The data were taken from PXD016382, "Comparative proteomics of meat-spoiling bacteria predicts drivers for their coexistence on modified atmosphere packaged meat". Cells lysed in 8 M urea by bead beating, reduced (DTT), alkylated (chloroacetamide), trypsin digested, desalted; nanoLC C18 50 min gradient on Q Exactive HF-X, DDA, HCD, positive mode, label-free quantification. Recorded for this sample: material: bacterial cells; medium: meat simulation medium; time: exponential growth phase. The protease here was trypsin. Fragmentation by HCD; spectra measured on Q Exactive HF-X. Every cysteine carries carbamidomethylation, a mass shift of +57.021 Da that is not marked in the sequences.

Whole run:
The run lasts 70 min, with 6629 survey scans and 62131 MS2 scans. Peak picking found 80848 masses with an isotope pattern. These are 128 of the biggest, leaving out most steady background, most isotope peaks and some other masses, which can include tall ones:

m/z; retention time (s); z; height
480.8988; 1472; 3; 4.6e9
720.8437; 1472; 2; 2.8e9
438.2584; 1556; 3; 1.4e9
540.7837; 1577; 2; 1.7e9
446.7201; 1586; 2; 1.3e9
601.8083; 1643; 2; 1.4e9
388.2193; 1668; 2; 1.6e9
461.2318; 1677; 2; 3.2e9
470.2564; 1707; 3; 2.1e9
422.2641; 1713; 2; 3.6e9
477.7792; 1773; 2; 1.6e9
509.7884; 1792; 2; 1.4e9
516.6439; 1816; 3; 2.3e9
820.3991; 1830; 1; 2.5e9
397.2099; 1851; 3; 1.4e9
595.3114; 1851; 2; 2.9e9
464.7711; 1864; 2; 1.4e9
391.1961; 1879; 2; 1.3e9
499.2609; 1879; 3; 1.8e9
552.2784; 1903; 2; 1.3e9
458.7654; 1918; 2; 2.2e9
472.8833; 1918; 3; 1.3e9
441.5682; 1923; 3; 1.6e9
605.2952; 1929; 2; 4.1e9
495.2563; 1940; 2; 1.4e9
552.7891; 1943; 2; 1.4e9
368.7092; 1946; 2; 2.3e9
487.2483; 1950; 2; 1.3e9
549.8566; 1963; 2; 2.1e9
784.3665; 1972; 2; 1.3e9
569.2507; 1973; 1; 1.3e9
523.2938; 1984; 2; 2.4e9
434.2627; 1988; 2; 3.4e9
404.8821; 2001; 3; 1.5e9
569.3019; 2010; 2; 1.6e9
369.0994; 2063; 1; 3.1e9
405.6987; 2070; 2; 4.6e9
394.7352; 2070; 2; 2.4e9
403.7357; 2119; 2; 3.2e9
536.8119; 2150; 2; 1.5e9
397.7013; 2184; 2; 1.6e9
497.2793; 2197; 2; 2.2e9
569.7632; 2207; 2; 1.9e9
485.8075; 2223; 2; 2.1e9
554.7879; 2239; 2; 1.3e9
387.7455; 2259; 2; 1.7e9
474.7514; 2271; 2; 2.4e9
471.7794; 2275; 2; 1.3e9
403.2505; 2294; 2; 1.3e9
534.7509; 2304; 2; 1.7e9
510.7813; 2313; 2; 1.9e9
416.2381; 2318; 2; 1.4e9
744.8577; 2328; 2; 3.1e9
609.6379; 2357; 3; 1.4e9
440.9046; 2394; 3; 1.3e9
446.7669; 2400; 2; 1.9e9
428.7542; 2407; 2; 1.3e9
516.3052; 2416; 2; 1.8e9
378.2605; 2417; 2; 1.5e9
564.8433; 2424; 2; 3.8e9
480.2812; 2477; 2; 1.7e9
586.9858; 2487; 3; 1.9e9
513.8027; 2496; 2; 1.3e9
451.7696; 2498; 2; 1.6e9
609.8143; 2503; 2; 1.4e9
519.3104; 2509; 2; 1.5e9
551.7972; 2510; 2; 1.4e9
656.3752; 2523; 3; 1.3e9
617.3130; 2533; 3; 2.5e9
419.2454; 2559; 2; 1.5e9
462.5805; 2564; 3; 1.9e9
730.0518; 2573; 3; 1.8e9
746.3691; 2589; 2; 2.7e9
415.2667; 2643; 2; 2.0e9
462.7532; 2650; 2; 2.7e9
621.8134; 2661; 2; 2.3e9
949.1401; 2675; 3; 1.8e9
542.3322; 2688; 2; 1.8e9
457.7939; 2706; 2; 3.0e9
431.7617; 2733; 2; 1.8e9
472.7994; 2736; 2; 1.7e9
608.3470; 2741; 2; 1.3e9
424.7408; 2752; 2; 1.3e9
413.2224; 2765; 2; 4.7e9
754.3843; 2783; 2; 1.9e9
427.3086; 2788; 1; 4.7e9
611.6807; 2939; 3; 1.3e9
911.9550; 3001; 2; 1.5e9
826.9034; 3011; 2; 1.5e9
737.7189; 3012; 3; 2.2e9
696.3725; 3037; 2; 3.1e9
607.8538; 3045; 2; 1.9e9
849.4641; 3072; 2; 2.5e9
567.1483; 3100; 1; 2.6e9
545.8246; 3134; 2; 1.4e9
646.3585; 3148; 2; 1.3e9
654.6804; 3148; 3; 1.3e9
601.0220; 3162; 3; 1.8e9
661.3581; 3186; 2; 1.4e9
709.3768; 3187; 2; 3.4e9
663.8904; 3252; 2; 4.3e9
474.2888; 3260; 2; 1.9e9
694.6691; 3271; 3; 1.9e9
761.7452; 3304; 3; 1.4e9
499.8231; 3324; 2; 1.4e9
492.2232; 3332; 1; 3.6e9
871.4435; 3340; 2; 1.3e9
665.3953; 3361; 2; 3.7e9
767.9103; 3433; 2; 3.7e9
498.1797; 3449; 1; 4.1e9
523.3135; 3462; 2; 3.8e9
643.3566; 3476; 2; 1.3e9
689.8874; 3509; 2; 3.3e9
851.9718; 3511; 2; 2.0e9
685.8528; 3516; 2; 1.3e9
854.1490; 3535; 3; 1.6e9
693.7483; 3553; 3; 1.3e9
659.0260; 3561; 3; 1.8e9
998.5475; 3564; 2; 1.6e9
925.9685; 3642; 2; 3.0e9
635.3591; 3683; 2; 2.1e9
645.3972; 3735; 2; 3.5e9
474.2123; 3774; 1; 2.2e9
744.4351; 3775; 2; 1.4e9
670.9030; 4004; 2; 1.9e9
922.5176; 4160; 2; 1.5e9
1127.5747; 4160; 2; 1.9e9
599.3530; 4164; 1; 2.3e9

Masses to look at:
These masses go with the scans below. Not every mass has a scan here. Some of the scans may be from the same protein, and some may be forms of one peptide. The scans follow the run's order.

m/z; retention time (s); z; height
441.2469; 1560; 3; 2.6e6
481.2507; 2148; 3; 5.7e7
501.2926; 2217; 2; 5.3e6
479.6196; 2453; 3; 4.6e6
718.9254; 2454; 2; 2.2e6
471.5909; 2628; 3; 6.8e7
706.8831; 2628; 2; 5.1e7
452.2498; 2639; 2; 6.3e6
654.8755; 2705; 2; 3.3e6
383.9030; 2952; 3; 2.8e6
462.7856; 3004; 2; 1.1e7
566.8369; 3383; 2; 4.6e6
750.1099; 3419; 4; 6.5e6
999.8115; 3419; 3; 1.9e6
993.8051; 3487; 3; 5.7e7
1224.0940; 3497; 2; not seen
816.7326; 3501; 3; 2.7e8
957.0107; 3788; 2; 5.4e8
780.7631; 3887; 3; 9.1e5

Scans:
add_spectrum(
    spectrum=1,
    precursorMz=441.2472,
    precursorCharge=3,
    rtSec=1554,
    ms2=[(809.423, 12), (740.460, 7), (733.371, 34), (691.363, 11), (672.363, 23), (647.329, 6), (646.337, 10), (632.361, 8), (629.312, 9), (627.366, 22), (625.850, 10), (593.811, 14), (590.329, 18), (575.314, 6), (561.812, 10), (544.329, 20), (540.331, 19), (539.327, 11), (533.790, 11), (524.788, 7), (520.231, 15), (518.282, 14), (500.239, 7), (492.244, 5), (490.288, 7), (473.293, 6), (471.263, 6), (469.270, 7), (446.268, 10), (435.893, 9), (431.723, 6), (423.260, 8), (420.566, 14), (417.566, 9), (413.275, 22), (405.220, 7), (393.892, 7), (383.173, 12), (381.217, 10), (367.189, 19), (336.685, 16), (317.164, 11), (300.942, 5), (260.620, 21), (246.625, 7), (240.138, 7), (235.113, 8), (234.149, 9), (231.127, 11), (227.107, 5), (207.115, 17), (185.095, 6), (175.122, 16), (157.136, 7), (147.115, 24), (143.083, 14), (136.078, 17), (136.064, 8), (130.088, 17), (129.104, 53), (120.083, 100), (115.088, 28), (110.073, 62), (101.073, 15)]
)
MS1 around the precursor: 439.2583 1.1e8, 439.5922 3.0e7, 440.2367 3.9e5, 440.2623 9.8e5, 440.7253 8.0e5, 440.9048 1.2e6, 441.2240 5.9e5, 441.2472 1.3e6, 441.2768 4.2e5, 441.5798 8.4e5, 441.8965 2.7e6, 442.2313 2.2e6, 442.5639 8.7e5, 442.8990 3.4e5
Best candidate: AAIEKHPELGEK 99%
Labelled peaks:
imm H 110.073
a2 115.088
y1-H2O 129.104
y1-NH3 130.088
b2 143.083
y1 147.115
y6++ 336.685
y10+++ 393.892
y7++ 405.220
y11+++ 417.566
y4 446.268
y8++ 469.270
y9-H2O++ 524.788
y9++ 533.790
y5 575.314
y10++ 590.329
y11++ 625.850
b6-H2O 632.361
y6 672.363
y7 809.423

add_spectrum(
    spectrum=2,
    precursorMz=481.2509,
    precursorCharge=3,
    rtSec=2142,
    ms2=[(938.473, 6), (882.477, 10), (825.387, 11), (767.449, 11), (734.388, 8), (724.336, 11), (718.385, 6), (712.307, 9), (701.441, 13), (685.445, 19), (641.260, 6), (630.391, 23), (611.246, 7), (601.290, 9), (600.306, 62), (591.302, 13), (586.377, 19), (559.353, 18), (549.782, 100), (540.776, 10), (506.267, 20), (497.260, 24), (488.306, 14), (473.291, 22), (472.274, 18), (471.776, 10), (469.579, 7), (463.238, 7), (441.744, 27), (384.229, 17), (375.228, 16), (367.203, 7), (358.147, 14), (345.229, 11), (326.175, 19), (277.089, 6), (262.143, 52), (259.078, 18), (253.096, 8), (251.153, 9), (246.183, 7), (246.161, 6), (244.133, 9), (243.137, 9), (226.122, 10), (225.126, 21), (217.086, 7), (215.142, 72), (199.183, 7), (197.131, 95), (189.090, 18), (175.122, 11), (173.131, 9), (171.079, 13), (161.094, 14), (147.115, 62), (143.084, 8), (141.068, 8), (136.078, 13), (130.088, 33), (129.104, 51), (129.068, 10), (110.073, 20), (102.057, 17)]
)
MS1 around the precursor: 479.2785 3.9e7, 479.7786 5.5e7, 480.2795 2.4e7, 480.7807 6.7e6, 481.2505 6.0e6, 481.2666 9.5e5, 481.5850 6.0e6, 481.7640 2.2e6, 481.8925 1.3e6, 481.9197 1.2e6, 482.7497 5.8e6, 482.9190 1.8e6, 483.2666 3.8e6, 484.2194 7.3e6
Best candidate: ELTSEDHAALIDK 99%
Labelled peaks:
a1 102.057
imm H 110.073
y1-H2O 129.104
y1-NH3 130.088
AA internal 143.084
y1 147.115
TS-CO internal 161.094
TS-H2O internal 171.079
TS internal 189.090
a2 215.142
SE internal 217.086
b2-H2O 225.126
b2 243.137
y2-H2O 244.133
DH internal 253.096
y2 262.143
b3-H2O 326.175
y3 375.228
y7++ 384.229
y8++ 441.744
y9-H2O++ 497.260
y9++ 506.267
y10-H2O++ 540.776
y10++ 549.782
y5 559.353
y11-H2O++ 591.302
y11++ 600.306
y6 630.391
y7 767.449
y8 882.477
Apparently also in the isolation window: EM(ox)VLQVAR (2+, m/z 481.27): y1 175.122, y2 246.161, b2 277.089, y3 345.229, y4 473.291, y5 586.377, y6 685.445

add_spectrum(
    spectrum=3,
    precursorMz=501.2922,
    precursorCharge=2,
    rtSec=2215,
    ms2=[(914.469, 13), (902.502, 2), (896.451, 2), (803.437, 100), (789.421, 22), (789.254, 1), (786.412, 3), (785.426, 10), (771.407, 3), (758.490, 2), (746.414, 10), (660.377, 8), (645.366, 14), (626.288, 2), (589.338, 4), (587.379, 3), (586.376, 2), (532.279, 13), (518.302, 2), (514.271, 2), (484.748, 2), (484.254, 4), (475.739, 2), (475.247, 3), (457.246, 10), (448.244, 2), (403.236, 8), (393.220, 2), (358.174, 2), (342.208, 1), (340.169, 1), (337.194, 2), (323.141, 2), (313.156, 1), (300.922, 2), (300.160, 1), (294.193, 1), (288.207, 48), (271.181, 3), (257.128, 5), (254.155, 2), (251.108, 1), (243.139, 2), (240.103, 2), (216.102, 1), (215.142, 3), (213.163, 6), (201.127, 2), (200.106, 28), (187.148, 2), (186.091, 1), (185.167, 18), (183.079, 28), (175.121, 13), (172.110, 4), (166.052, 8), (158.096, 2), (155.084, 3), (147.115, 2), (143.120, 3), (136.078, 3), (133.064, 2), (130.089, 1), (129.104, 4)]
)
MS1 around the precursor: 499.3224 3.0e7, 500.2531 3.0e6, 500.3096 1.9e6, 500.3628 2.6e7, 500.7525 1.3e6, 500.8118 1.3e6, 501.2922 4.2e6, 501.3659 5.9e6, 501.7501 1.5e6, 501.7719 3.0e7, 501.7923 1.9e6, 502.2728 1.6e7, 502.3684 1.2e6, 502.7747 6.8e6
Best candidate: VIEAATEIR 99%
Labelled peaks:
y1-NH3 158.096
y1 175.121
a2 185.167
b2 213.163
y2-NH3 271.181
y2 288.207
b3 342.208
y4 518.302
y5 589.338
y6 660.377
y7-H2O 771.407
y7 789.421
y8 902.502
Apparently also in the isolation window: AQGTLEDLR (2+, m/z 501.77): b2 200.106, b3 257.128, b4 358.174, y3 403.236, y4 532.279, y5 645.366, y6 746.414, y7 803.437

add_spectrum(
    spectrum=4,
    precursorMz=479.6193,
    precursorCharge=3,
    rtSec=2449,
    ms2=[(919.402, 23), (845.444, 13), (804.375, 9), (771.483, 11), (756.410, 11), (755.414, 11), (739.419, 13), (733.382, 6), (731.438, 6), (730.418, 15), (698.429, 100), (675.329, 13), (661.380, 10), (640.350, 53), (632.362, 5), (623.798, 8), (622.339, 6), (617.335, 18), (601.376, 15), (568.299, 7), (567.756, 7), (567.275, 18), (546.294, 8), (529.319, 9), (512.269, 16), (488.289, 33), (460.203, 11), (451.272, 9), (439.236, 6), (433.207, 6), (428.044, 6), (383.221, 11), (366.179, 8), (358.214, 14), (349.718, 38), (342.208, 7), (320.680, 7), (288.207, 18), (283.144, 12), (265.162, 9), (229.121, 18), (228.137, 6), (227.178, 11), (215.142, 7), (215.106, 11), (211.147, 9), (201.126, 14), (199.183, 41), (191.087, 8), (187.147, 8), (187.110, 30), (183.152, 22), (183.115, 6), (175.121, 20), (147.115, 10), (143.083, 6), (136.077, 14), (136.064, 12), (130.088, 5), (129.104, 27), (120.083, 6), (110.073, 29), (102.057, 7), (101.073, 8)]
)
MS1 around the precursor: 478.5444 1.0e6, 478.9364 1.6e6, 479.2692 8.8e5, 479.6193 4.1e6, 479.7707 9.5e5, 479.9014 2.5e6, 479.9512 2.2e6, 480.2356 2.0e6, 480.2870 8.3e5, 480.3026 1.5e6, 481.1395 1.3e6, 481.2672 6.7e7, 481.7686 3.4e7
Best candidate: KASAPGQVPIAELR 99%
Labelled peaks:
imm Q 101.073
imm E 102.057
y1 175.121
b2-NH3 183.115
b5++ 228.137
PGQ internal 283.144
y2 288.207
b7++ 320.680
y6++ 349.718
b4 358.214
y4 488.289
y5 601.376
b7-H2O 622.339
b7 640.350
y6 698.429
b8 739.419

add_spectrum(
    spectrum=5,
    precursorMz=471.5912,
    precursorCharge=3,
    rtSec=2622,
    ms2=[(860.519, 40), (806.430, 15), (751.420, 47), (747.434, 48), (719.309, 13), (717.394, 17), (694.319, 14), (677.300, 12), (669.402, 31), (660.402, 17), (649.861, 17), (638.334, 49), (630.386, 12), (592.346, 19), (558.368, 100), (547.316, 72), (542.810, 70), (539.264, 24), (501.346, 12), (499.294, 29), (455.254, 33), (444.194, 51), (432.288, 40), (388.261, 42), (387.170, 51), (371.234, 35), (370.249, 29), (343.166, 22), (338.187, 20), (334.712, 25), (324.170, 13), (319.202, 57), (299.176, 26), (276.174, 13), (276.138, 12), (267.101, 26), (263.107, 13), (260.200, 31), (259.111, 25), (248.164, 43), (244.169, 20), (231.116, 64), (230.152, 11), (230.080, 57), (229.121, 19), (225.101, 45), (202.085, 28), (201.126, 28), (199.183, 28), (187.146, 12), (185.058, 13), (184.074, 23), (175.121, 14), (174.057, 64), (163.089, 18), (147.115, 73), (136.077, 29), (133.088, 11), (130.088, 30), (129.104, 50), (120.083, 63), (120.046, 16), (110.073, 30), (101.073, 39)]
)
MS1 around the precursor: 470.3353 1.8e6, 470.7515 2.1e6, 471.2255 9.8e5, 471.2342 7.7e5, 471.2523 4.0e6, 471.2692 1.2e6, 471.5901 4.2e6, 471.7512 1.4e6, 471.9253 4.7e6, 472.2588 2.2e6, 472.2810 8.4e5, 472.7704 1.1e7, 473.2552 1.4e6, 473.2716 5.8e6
Best candidate: NDVSHLSIDIATK 99%
Labelled peaks:
imm H 110.073
y1-H2O 129.104
y1-NH3 130.088
y1 147.115
a2 202.085
b2 230.080
y2-H2O 230.152
y2 248.164
y3 319.202
VSH internal 324.170
SHL internal 338.187
y4 432.288
y9++ 499.294
y10++ 542.810
y5 547.316
y11++ 592.346
y12++ 649.861
y6 660.402
y7 747.434
y8 860.519

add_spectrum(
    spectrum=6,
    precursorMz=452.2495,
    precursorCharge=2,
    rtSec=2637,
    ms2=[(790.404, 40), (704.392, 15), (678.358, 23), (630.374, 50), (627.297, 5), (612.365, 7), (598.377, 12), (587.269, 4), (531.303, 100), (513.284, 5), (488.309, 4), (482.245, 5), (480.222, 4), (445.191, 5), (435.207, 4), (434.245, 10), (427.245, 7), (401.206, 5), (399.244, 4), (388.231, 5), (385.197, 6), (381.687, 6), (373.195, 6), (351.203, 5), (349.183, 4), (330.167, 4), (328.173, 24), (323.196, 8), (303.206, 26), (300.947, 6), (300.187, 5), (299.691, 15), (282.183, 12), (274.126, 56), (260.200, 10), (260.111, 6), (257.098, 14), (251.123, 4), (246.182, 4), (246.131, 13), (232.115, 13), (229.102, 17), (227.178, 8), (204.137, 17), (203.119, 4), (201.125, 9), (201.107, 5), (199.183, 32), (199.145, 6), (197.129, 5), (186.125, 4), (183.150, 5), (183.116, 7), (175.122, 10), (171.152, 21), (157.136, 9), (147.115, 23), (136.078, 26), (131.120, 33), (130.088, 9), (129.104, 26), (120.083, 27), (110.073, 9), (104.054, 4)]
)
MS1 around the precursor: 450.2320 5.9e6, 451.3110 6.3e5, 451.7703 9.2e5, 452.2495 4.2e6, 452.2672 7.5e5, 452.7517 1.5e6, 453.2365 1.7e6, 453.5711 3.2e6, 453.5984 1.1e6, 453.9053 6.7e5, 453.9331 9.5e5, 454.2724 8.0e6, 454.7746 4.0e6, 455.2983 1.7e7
Best candidate: ICVPMVGK 99%
Labelled peaks:
imm M 104.054
y1-H2O 129.104
y1-NH3 130.088
y1 147.115
y2-H2O 186.125
VP internal 197.129
PM-CO internal 201.107
y2 204.137
PM internal 229.102
CV-CO internal 232.115
a2 246.131
CV internal 260.111
b2 274.126
y3 303.206
VPM internal 328.173
b3 373.195
PMVG internal 385.197
VPMV internal 427.245
y4 434.245
y5 531.303
y6 630.374
y7 790.404

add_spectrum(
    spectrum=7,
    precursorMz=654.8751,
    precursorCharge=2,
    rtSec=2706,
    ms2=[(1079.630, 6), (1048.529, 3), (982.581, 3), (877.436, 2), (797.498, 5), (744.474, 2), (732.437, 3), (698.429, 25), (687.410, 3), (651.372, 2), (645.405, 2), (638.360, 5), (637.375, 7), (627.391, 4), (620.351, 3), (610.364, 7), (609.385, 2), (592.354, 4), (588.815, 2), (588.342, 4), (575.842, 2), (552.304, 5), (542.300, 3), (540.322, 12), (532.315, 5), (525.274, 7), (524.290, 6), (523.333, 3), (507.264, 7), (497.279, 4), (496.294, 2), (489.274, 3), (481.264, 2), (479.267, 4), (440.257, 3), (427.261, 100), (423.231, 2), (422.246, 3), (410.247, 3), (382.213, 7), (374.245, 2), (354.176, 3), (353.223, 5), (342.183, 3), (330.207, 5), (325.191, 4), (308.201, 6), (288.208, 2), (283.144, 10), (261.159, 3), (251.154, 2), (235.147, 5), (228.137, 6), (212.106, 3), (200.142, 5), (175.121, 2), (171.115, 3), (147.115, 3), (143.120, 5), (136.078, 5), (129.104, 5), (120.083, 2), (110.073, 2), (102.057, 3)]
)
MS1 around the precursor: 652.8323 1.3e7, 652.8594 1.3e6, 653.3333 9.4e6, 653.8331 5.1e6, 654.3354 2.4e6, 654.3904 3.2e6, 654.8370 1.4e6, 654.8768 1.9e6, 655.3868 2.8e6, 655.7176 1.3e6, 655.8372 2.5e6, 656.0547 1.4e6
Compared with scan 4, this peptide measures about 128.10 Da lighter. Shared peaks include scan 4's y1, y2 and y6.
Best candidate: ASAPGQVPIAELR 99%
Labelled peaks:
imm E 102.057
y1 175.121
b3-H2O 212.106
y2 288.208
y10++ 540.322
y11++ 575.842
y6 698.429
y7 797.498
y9 982.581
y10 1079.630
Apparently also in the isolation window: ESEQFVVDNLK (2+, m/z 654.34): y1 147.115, y3 374.245, y4 489.274, y5 588.342, y6 687.410

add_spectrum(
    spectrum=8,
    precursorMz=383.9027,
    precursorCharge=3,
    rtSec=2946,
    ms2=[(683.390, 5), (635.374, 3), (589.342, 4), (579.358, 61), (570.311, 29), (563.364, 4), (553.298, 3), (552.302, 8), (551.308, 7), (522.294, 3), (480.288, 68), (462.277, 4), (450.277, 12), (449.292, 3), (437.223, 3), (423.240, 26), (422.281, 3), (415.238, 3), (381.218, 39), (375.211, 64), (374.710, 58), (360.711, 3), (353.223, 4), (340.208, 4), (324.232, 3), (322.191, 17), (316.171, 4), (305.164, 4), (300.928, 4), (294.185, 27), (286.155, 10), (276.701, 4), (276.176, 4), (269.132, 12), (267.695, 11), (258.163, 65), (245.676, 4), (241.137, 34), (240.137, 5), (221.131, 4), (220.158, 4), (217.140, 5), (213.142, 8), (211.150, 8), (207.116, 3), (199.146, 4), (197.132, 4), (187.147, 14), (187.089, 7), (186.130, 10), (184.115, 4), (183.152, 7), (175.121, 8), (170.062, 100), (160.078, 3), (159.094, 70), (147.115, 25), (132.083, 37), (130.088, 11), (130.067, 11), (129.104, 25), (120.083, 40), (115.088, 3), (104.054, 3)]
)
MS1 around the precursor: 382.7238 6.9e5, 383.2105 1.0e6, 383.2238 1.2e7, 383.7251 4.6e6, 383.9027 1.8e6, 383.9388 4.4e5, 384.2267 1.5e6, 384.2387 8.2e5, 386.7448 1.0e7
Best candidate: QKPILFTFR 99%
Labelled peaks:
imm F 120.083
y1 175.121
b2-NH3 240.137
y2-NH3 305.164
y2 322.191
y3 423.240
b4-H2O 449.292
b4-NH3 450.277
y4-H2O 552.302
b5-NH3 563.364
y4 570.311
y5 683.390

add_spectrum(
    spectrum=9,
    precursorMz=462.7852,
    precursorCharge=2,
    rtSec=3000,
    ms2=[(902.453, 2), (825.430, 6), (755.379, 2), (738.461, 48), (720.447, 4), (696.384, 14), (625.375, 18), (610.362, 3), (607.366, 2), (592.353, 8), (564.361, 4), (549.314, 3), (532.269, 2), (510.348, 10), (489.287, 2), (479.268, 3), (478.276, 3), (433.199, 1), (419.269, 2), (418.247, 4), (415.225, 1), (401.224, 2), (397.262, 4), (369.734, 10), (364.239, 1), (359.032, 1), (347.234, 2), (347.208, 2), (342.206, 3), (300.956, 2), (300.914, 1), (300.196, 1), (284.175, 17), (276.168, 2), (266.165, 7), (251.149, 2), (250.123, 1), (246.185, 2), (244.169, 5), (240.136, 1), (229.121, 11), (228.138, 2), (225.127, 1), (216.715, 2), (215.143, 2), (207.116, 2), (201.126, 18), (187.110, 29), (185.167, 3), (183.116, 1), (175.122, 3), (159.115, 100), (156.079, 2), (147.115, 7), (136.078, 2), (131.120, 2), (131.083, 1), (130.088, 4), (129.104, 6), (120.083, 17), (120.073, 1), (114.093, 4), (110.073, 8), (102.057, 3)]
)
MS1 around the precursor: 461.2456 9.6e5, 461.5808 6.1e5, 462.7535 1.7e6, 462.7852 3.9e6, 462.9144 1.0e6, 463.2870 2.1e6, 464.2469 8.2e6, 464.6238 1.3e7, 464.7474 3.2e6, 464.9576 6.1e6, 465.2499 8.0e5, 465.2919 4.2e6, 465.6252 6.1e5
Best candidate: SVLDLLHK 99%
Labelled peaks:
imm H 110.073
y1-H2O 129.104
y1-NH3 130.088
y1 147.115
a2 159.115
b2 187.110
LD-CO internal 201.126
LD internal 229.121
y2-H2O 266.165
y2 284.175
b3 300.196
LDL internal 342.206
LLH internal 364.239
y6++ 369.734
y3 397.262
b4 415.225
y7++ 419.269
DLLH internal 479.268
y4 510.348
y5-H2O 607.366
y5 625.375
y6-H2O 720.447
y6 738.461

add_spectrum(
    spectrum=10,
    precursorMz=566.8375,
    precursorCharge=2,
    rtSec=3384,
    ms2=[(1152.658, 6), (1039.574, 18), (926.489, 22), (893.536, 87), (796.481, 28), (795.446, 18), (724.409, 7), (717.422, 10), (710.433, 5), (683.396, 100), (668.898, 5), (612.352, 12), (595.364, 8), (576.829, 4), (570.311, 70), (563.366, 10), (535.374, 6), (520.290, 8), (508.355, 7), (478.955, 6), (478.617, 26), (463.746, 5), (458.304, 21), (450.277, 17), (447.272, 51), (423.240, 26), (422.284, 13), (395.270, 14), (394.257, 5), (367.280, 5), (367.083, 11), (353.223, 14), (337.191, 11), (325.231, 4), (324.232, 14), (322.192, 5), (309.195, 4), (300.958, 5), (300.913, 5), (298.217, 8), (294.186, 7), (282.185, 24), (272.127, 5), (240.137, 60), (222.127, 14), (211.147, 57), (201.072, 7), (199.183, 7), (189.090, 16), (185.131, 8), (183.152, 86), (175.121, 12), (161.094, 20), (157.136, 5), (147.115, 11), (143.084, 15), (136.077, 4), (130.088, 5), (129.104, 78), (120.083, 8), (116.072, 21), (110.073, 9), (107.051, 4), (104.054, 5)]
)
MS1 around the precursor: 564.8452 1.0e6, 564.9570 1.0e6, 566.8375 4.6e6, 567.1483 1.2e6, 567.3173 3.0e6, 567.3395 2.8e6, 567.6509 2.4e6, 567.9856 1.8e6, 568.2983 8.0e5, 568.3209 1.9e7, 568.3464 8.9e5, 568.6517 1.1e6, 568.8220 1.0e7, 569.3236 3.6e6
Relative to scan 8, the neutral mass is about 17.03 Da lighter. Recurring here: scan 8's y1, y2, y3, y4 and y5.
Best candidate: (pyro)-QKPILFTFR 99%
Labelled peaks:
imm F 120.083
y1 175.121
PI-CO internal 183.152
PI internal 211.147
b2-H2O 222.127
b2 240.137
b5++ 282.185
a3 309.195
y2 322.192
PIL internal 324.232
b3 337.191
a4 422.284
y3 423.240
y7++ 447.272
b4 450.277
b5 563.366
y4 570.311
y5 683.396
b6 710.433
y6 796.481
y7 893.536

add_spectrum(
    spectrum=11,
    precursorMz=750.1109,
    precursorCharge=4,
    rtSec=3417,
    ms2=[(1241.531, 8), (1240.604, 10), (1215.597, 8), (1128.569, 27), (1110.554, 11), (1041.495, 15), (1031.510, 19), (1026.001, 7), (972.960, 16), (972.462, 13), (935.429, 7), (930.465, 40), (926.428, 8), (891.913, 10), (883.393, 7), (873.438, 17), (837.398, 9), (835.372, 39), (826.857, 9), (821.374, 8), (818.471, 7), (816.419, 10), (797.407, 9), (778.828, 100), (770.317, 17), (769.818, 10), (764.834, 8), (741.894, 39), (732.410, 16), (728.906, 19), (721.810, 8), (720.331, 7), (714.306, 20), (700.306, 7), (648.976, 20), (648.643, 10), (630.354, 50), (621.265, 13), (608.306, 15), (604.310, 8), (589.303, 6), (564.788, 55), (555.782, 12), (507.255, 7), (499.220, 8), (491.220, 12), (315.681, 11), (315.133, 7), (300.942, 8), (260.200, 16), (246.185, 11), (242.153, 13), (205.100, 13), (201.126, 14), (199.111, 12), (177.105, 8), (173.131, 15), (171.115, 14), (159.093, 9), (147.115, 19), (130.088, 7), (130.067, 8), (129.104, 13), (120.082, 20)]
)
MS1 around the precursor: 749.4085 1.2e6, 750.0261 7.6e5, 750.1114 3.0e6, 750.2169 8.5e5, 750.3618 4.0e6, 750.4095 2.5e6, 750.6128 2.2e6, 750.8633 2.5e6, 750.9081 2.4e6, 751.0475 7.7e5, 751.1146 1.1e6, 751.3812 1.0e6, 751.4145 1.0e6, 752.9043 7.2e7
Best candidate: NN(deam)GGGHANHSFFWEILSPTGGGEPTGEVK 85%; NNGGGHAN(deam)HSFFWEILSPTGGGEPTGEVK 5%; N(deam)NGGGHANHSFFWEILSPTGGGEPTGEVK 5%
Labelled peaks (top candidate):
imm F 120.082
y1-H2O 129.104
y1-NH3 130.088
y1 147.115
imm W 159.093
PT-CO internal 171.115
LS-CO internal 173.131
PT internal 199.111
LS internal 201.126
y2 246.185
y6++ 315.681
PTGGGE internal 499.220
y11-H2O++ 507.255
y12-H2O++ 555.782
y12++ 564.788
y13++ 608.306
b12++ 621.265
y6 630.354
b13++ 714.306
b14-H2O++ 769.818
b14-NH3++ 770.317
b14++ 778.828
y8 816.419
b15-NH3++ 826.857
b15++ 835.372
y9 873.438
b16-NH3++ 883.393
b16++ 891.913
b17-H2O++ 926.428
y10 930.465
b17++ 935.429
y11 1031.510
y12-H2O 1110.554
y12 1128.569
y13 1215.597
b12 1241.531

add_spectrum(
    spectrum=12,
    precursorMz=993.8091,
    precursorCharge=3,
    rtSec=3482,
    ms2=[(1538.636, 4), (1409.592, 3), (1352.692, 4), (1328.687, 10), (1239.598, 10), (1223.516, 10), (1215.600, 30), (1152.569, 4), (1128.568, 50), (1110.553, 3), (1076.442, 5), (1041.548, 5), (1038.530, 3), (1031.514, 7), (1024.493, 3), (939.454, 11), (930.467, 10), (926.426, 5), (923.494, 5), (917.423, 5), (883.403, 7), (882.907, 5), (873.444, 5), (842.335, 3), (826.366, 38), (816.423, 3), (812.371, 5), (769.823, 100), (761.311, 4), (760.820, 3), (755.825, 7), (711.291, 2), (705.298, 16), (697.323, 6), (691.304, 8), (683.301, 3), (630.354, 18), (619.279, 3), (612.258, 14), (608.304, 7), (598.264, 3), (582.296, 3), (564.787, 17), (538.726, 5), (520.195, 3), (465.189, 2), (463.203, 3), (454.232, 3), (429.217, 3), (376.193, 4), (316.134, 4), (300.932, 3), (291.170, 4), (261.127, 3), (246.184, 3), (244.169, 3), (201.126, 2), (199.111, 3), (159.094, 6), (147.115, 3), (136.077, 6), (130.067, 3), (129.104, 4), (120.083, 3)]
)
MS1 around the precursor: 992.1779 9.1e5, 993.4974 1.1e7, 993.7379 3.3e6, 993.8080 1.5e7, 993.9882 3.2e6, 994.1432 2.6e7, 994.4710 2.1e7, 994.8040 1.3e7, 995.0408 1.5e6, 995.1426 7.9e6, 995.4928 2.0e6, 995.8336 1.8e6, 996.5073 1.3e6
Best candidate: N(-nh3)NGGGHANHSFFWEILSPTGGGEPTGEVK 30%; NN(-nh3)GGGHANHSFFWEILSPTGGGEPTGEVK 30%; NNGGGHAN(-nh3)HSFFWEILSPTGGGEPTGEVK 15%
Labelled peaks (top candidate):
imm F 120.083
y1-H2O 129.104
y1 147.115
imm W 159.094
PT internal 199.111
LS internal 201.126
y2 246.184
WE internal 316.134
WEI internal 429.217
FWE internal 463.203
b10++ 465.189
b6 520.195
b11++ 538.726
y12++ 564.787
y13++ 608.304
b12++ 612.258
y6 630.354
b13++ 705.298
b14-H2O++ 760.820
b14-NH3++ 761.311
b14++ 769.823
y8 816.423
b15++ 826.366
b9 842.335
y9 873.444
b16++ 882.907
b16++ M+1 883.403
b17-H2O++ 917.423
b17++ 926.426
y10 930.467
y11 1031.514
b11 1076.442
y12-H2O 1110.553
y12 1128.568
y13 1215.600
b12 1223.516
y14 1328.687
b13 1409.592
b14 1538.636

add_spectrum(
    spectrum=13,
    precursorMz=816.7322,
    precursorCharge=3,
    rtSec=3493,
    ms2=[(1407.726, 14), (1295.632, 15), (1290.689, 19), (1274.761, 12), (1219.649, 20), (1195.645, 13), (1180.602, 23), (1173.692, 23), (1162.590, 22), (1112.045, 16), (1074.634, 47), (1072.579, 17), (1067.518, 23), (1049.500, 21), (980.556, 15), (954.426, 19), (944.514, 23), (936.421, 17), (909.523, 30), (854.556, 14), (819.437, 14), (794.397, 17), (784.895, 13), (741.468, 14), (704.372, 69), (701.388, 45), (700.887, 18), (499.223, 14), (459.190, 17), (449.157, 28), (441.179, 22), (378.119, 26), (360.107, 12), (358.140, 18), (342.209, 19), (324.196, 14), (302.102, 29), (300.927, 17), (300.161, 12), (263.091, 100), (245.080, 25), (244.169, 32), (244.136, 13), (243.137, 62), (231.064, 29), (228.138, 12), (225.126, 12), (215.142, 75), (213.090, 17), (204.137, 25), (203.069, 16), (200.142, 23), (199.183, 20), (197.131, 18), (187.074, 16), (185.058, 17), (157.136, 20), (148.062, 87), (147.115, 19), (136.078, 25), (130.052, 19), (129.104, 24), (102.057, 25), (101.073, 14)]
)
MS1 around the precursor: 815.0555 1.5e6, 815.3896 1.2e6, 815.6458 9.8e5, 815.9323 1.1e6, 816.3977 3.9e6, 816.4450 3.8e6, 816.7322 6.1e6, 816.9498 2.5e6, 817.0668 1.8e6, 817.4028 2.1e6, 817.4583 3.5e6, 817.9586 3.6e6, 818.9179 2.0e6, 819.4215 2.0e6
Best candidate: ELTSEDHAALIDKYIEGLADDE via the M+1 peak 90%
Labelled peaks:
a1 102.057
y1-H2O 130.052
imm Y 136.078
y1 148.062
EG internal 187.074
DD-CO internal 203.069
a2 215.142
b2-H2O 225.126
DD internal 231.064
b2 243.137
y2-H2O 245.080
y2 263.091
IEG internal 300.161
ADD internal 302.102
LID internal 342.209
y3-H2O 360.107
y3 378.119
y4 449.157
b14-H2O++ 784.895
b9-H2O 936.421
b9 954.426
b10-H2O 1049.500
b10 1067.518
b11-H2O 1162.590
b11 1180.602
b12 1295.632

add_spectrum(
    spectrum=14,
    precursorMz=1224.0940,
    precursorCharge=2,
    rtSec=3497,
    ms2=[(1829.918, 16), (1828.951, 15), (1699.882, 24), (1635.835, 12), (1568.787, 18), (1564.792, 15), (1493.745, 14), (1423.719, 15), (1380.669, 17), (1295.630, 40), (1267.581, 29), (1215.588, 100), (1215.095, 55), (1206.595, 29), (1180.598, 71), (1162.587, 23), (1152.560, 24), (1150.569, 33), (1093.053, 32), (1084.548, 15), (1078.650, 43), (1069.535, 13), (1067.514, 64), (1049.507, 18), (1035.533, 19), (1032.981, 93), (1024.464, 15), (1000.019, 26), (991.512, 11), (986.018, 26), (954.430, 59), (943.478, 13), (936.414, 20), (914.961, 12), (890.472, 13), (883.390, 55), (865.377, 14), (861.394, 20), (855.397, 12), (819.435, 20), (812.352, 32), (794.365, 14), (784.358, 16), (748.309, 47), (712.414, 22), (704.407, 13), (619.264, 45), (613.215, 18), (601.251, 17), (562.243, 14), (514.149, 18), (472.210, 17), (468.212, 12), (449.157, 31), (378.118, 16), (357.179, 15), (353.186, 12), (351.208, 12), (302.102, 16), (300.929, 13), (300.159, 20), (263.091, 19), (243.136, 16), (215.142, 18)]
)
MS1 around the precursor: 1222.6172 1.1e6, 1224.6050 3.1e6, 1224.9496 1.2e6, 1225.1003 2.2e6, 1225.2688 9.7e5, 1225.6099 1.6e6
Compared with scan 2, this peptide measures about 1005.44 Da heavier. Recurring here: scan 2's b2. Shifted by that mass: that scan's y1 to 1152.560 (y10 here), y2 to 1267.581 (y11 here), y3 to 1380.669 (y12 here), y5 to 1564.792 (y14 here), y6 to 1635.835 (y15 here).
Best candidate: ELTSEDHAALIDKYIEGLADDE 99%
Labelled peaks:
a2 215.142
b2 243.136
y2 263.091
IEG internal 300.159
ADD internal 302.102
GLAD internal 357.179
y3 378.118
y4 449.157
y5 562.243
y6-H2O 601.251
y6 619.264
y7 748.309
a7 784.358
b7 812.352
a8 855.397
y8 861.394
b8-H2O 865.377
b8 883.390
b16++ 914.961
b9-H2O 936.414
b17++ 943.478
b9 954.430
b18-NH3++ 991.512
b18++ 1000.019
y9 1024.464
b19++ 1035.533
b10-H2O 1049.507
b10 1067.514
b20-NH3++ 1084.548
b20++ 1093.053
b21++ 1150.569
y10 1152.560
b11-H2O 1162.587
b11 1180.598
prec-H2O++ 1215.095
prec-NH3++ 1215.588
y11 1267.581
b12 1295.630
y12 1380.669
b13 1423.719
y13 1493.745
y14 1564.792
b14-H2O 1568.787
y15 1635.835
b15 1699.882

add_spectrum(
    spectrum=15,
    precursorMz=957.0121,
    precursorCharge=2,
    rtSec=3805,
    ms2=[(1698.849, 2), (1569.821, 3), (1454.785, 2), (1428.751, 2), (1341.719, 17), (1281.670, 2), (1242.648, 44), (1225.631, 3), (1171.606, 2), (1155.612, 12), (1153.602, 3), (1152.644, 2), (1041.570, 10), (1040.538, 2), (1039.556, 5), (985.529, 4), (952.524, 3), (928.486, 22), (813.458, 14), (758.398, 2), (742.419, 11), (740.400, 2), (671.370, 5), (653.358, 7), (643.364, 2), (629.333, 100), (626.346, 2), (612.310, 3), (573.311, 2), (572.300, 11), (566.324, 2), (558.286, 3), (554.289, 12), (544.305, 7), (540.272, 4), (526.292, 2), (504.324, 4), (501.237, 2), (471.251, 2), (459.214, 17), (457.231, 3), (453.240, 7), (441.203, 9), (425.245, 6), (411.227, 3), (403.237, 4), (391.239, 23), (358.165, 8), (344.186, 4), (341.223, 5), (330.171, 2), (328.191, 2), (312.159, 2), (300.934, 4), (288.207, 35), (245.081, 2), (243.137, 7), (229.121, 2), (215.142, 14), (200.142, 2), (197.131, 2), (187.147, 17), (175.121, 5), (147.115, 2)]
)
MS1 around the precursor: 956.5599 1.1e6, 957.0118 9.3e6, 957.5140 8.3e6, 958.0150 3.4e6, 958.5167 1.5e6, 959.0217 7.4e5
Best candidate: TIEDLVSNLDAIPEDIR 99%
Labelled peaks:
y1 175.121
a2 187.147
b2-H2O 197.131
b2 215.142
DL internal 229.121
IE internal 243.137
ED internal 245.081
y2 288.207
DLV internal 328.191
b3 344.186
IED internal 358.165
y3 403.237
AIPE internal 411.227
b4-H2O 441.203
b4 459.214
IEDL internal 471.251
a5 544.305
b5-H2O 554.289
b5 572.300
y5-NH3 612.310
y5 629.333
b6-H2O 653.358
b6 671.370
y6 742.419
b7 758.398
y7 813.458
y8 928.486
b9 985.529
y9 1041.570
y10 1155.612
b11 1171.606
y11-NH3 1225.631
y11 1242.648
y12 1341.719
y14 1569.821

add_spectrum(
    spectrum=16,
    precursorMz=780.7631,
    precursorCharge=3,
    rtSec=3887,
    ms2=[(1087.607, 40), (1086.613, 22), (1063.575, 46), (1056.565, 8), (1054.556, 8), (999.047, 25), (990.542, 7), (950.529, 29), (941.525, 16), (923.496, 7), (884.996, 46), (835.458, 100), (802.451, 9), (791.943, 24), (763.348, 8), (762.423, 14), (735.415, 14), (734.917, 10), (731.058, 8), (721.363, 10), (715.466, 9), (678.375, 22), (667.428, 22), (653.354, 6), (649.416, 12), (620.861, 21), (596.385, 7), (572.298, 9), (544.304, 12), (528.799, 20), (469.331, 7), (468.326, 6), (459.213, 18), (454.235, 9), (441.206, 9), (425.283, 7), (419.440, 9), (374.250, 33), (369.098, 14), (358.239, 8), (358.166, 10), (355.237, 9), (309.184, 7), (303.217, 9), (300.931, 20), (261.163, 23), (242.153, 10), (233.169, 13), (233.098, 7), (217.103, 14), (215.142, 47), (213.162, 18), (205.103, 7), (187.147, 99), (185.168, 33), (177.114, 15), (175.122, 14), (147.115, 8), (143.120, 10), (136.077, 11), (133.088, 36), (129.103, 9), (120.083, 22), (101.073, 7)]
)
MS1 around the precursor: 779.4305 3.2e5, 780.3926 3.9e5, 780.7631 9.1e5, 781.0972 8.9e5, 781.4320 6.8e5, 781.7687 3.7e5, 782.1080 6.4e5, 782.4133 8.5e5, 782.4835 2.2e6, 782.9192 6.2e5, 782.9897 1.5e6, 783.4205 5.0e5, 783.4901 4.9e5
Compared with scan 15, the neutral mass is about 427.26 Da heavier. Recurring here: scan 15's b2, b4, b5 and y1. Shifted by that mass: scan 15's y2 to 715.466 (y6 here).
Best candidate: TIEDLVSNLDAIPEDIRTAVR 99%
Labelled peaks:
y1 175.122
LV-CO internal 185.168
a2 187.147
LV internal 213.162
b2 215.142
IED internal 358.166
y6++ 358.239
b4-H2O 441.206
b4 459.213
y9++ 528.799
a5 544.304
b5 572.298
y11++ 620.861
b6-H2O 653.354
y12++ 678.375
y6 715.466
y13++ 734.917
y13++ M+1 735.415
y14++ 791.943
y15++ 835.458
y16++ 884.996
y17++ 941.525
y18-NH3++ 990.542
y18++ 999.047
y19-H2O++ 1054.556
y19++ 1063.575

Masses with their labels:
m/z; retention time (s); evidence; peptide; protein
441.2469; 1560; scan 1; AAIEKHPELGEK; Superoxide dismutase (A0AAW9JUK5)
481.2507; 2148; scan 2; ELTSEDHAALIDK; atpF
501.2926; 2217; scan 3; VIEAATEIR; aroD
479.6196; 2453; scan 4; KASAPGQVPIAELR; aroD
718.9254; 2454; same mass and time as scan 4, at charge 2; KASAPGQVPIAELR; aroD
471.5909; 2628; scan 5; NDVSHLSIDIATK; atpF
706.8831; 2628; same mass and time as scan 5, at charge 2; NDVSHLSIDIATK; atpF
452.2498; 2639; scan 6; ICVPMVGK; aroD
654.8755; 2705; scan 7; ASAPGQVPIAELR; aroD
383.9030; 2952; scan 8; QKPILFTFR; aroD
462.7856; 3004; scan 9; SVLDLLHK; aroD
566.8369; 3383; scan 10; (pyro)-QKPILFTFR; aroD
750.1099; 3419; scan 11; NN(deam)GGGHANHSFFWEILSPTGGGEPTGEVK (site uncertain); Superoxide dismutase (A0AAW9JUK5)
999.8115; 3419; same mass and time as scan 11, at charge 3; NN(deam)GGGHANHSFFWEILSPTGGGEPTGEVK (site uncertain); Superoxide dismutase (A0AAW9JUK5)
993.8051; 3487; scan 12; N(-nh3)NGGGHANHSFFWEILSPTGGGEPTGEVK (only a guess); Superoxide dismutase (A0AAW9JUK5), if the peptide is right
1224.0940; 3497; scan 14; ELTSEDHAALIDKYIEGLADDE; atpF
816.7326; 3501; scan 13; ELTSEDHAALIDKYIEGLADDE via the M+1 peak; atpF
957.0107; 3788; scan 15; TIEDLVSNLDAIPEDIR; Superoxide dismutase (A0AAW9JUK5)
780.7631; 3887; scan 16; TIEDLVSNLDAIPEDIRTAVR; Superoxide dismutase (A0AAW9JUK5)

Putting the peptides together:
- Scans 1, 11, 15 and 16: 4 peptides of Superoxide dismutase (RAK27_06305, A0AAW9JUK5). These scans cover residues 41-102 of its 202 residues. Scan 12 may belong here too.
- Scans 2, 5, 13 and 14: 3 peptides of ATP synthase subunit b (atpF, A0AAW9JYK0). These scans cover residues 130-142 and 147-168 of its 168 residues.
- Scans 3, 4, 6, 7, 8, 9 and 10: 6 peptides of 3-dehydroquinate dehydratase (aroD, A0AAW9JTN6). These scans cover residues 18-25, 61-69, 74-82 and 230-251 of its 253 residues.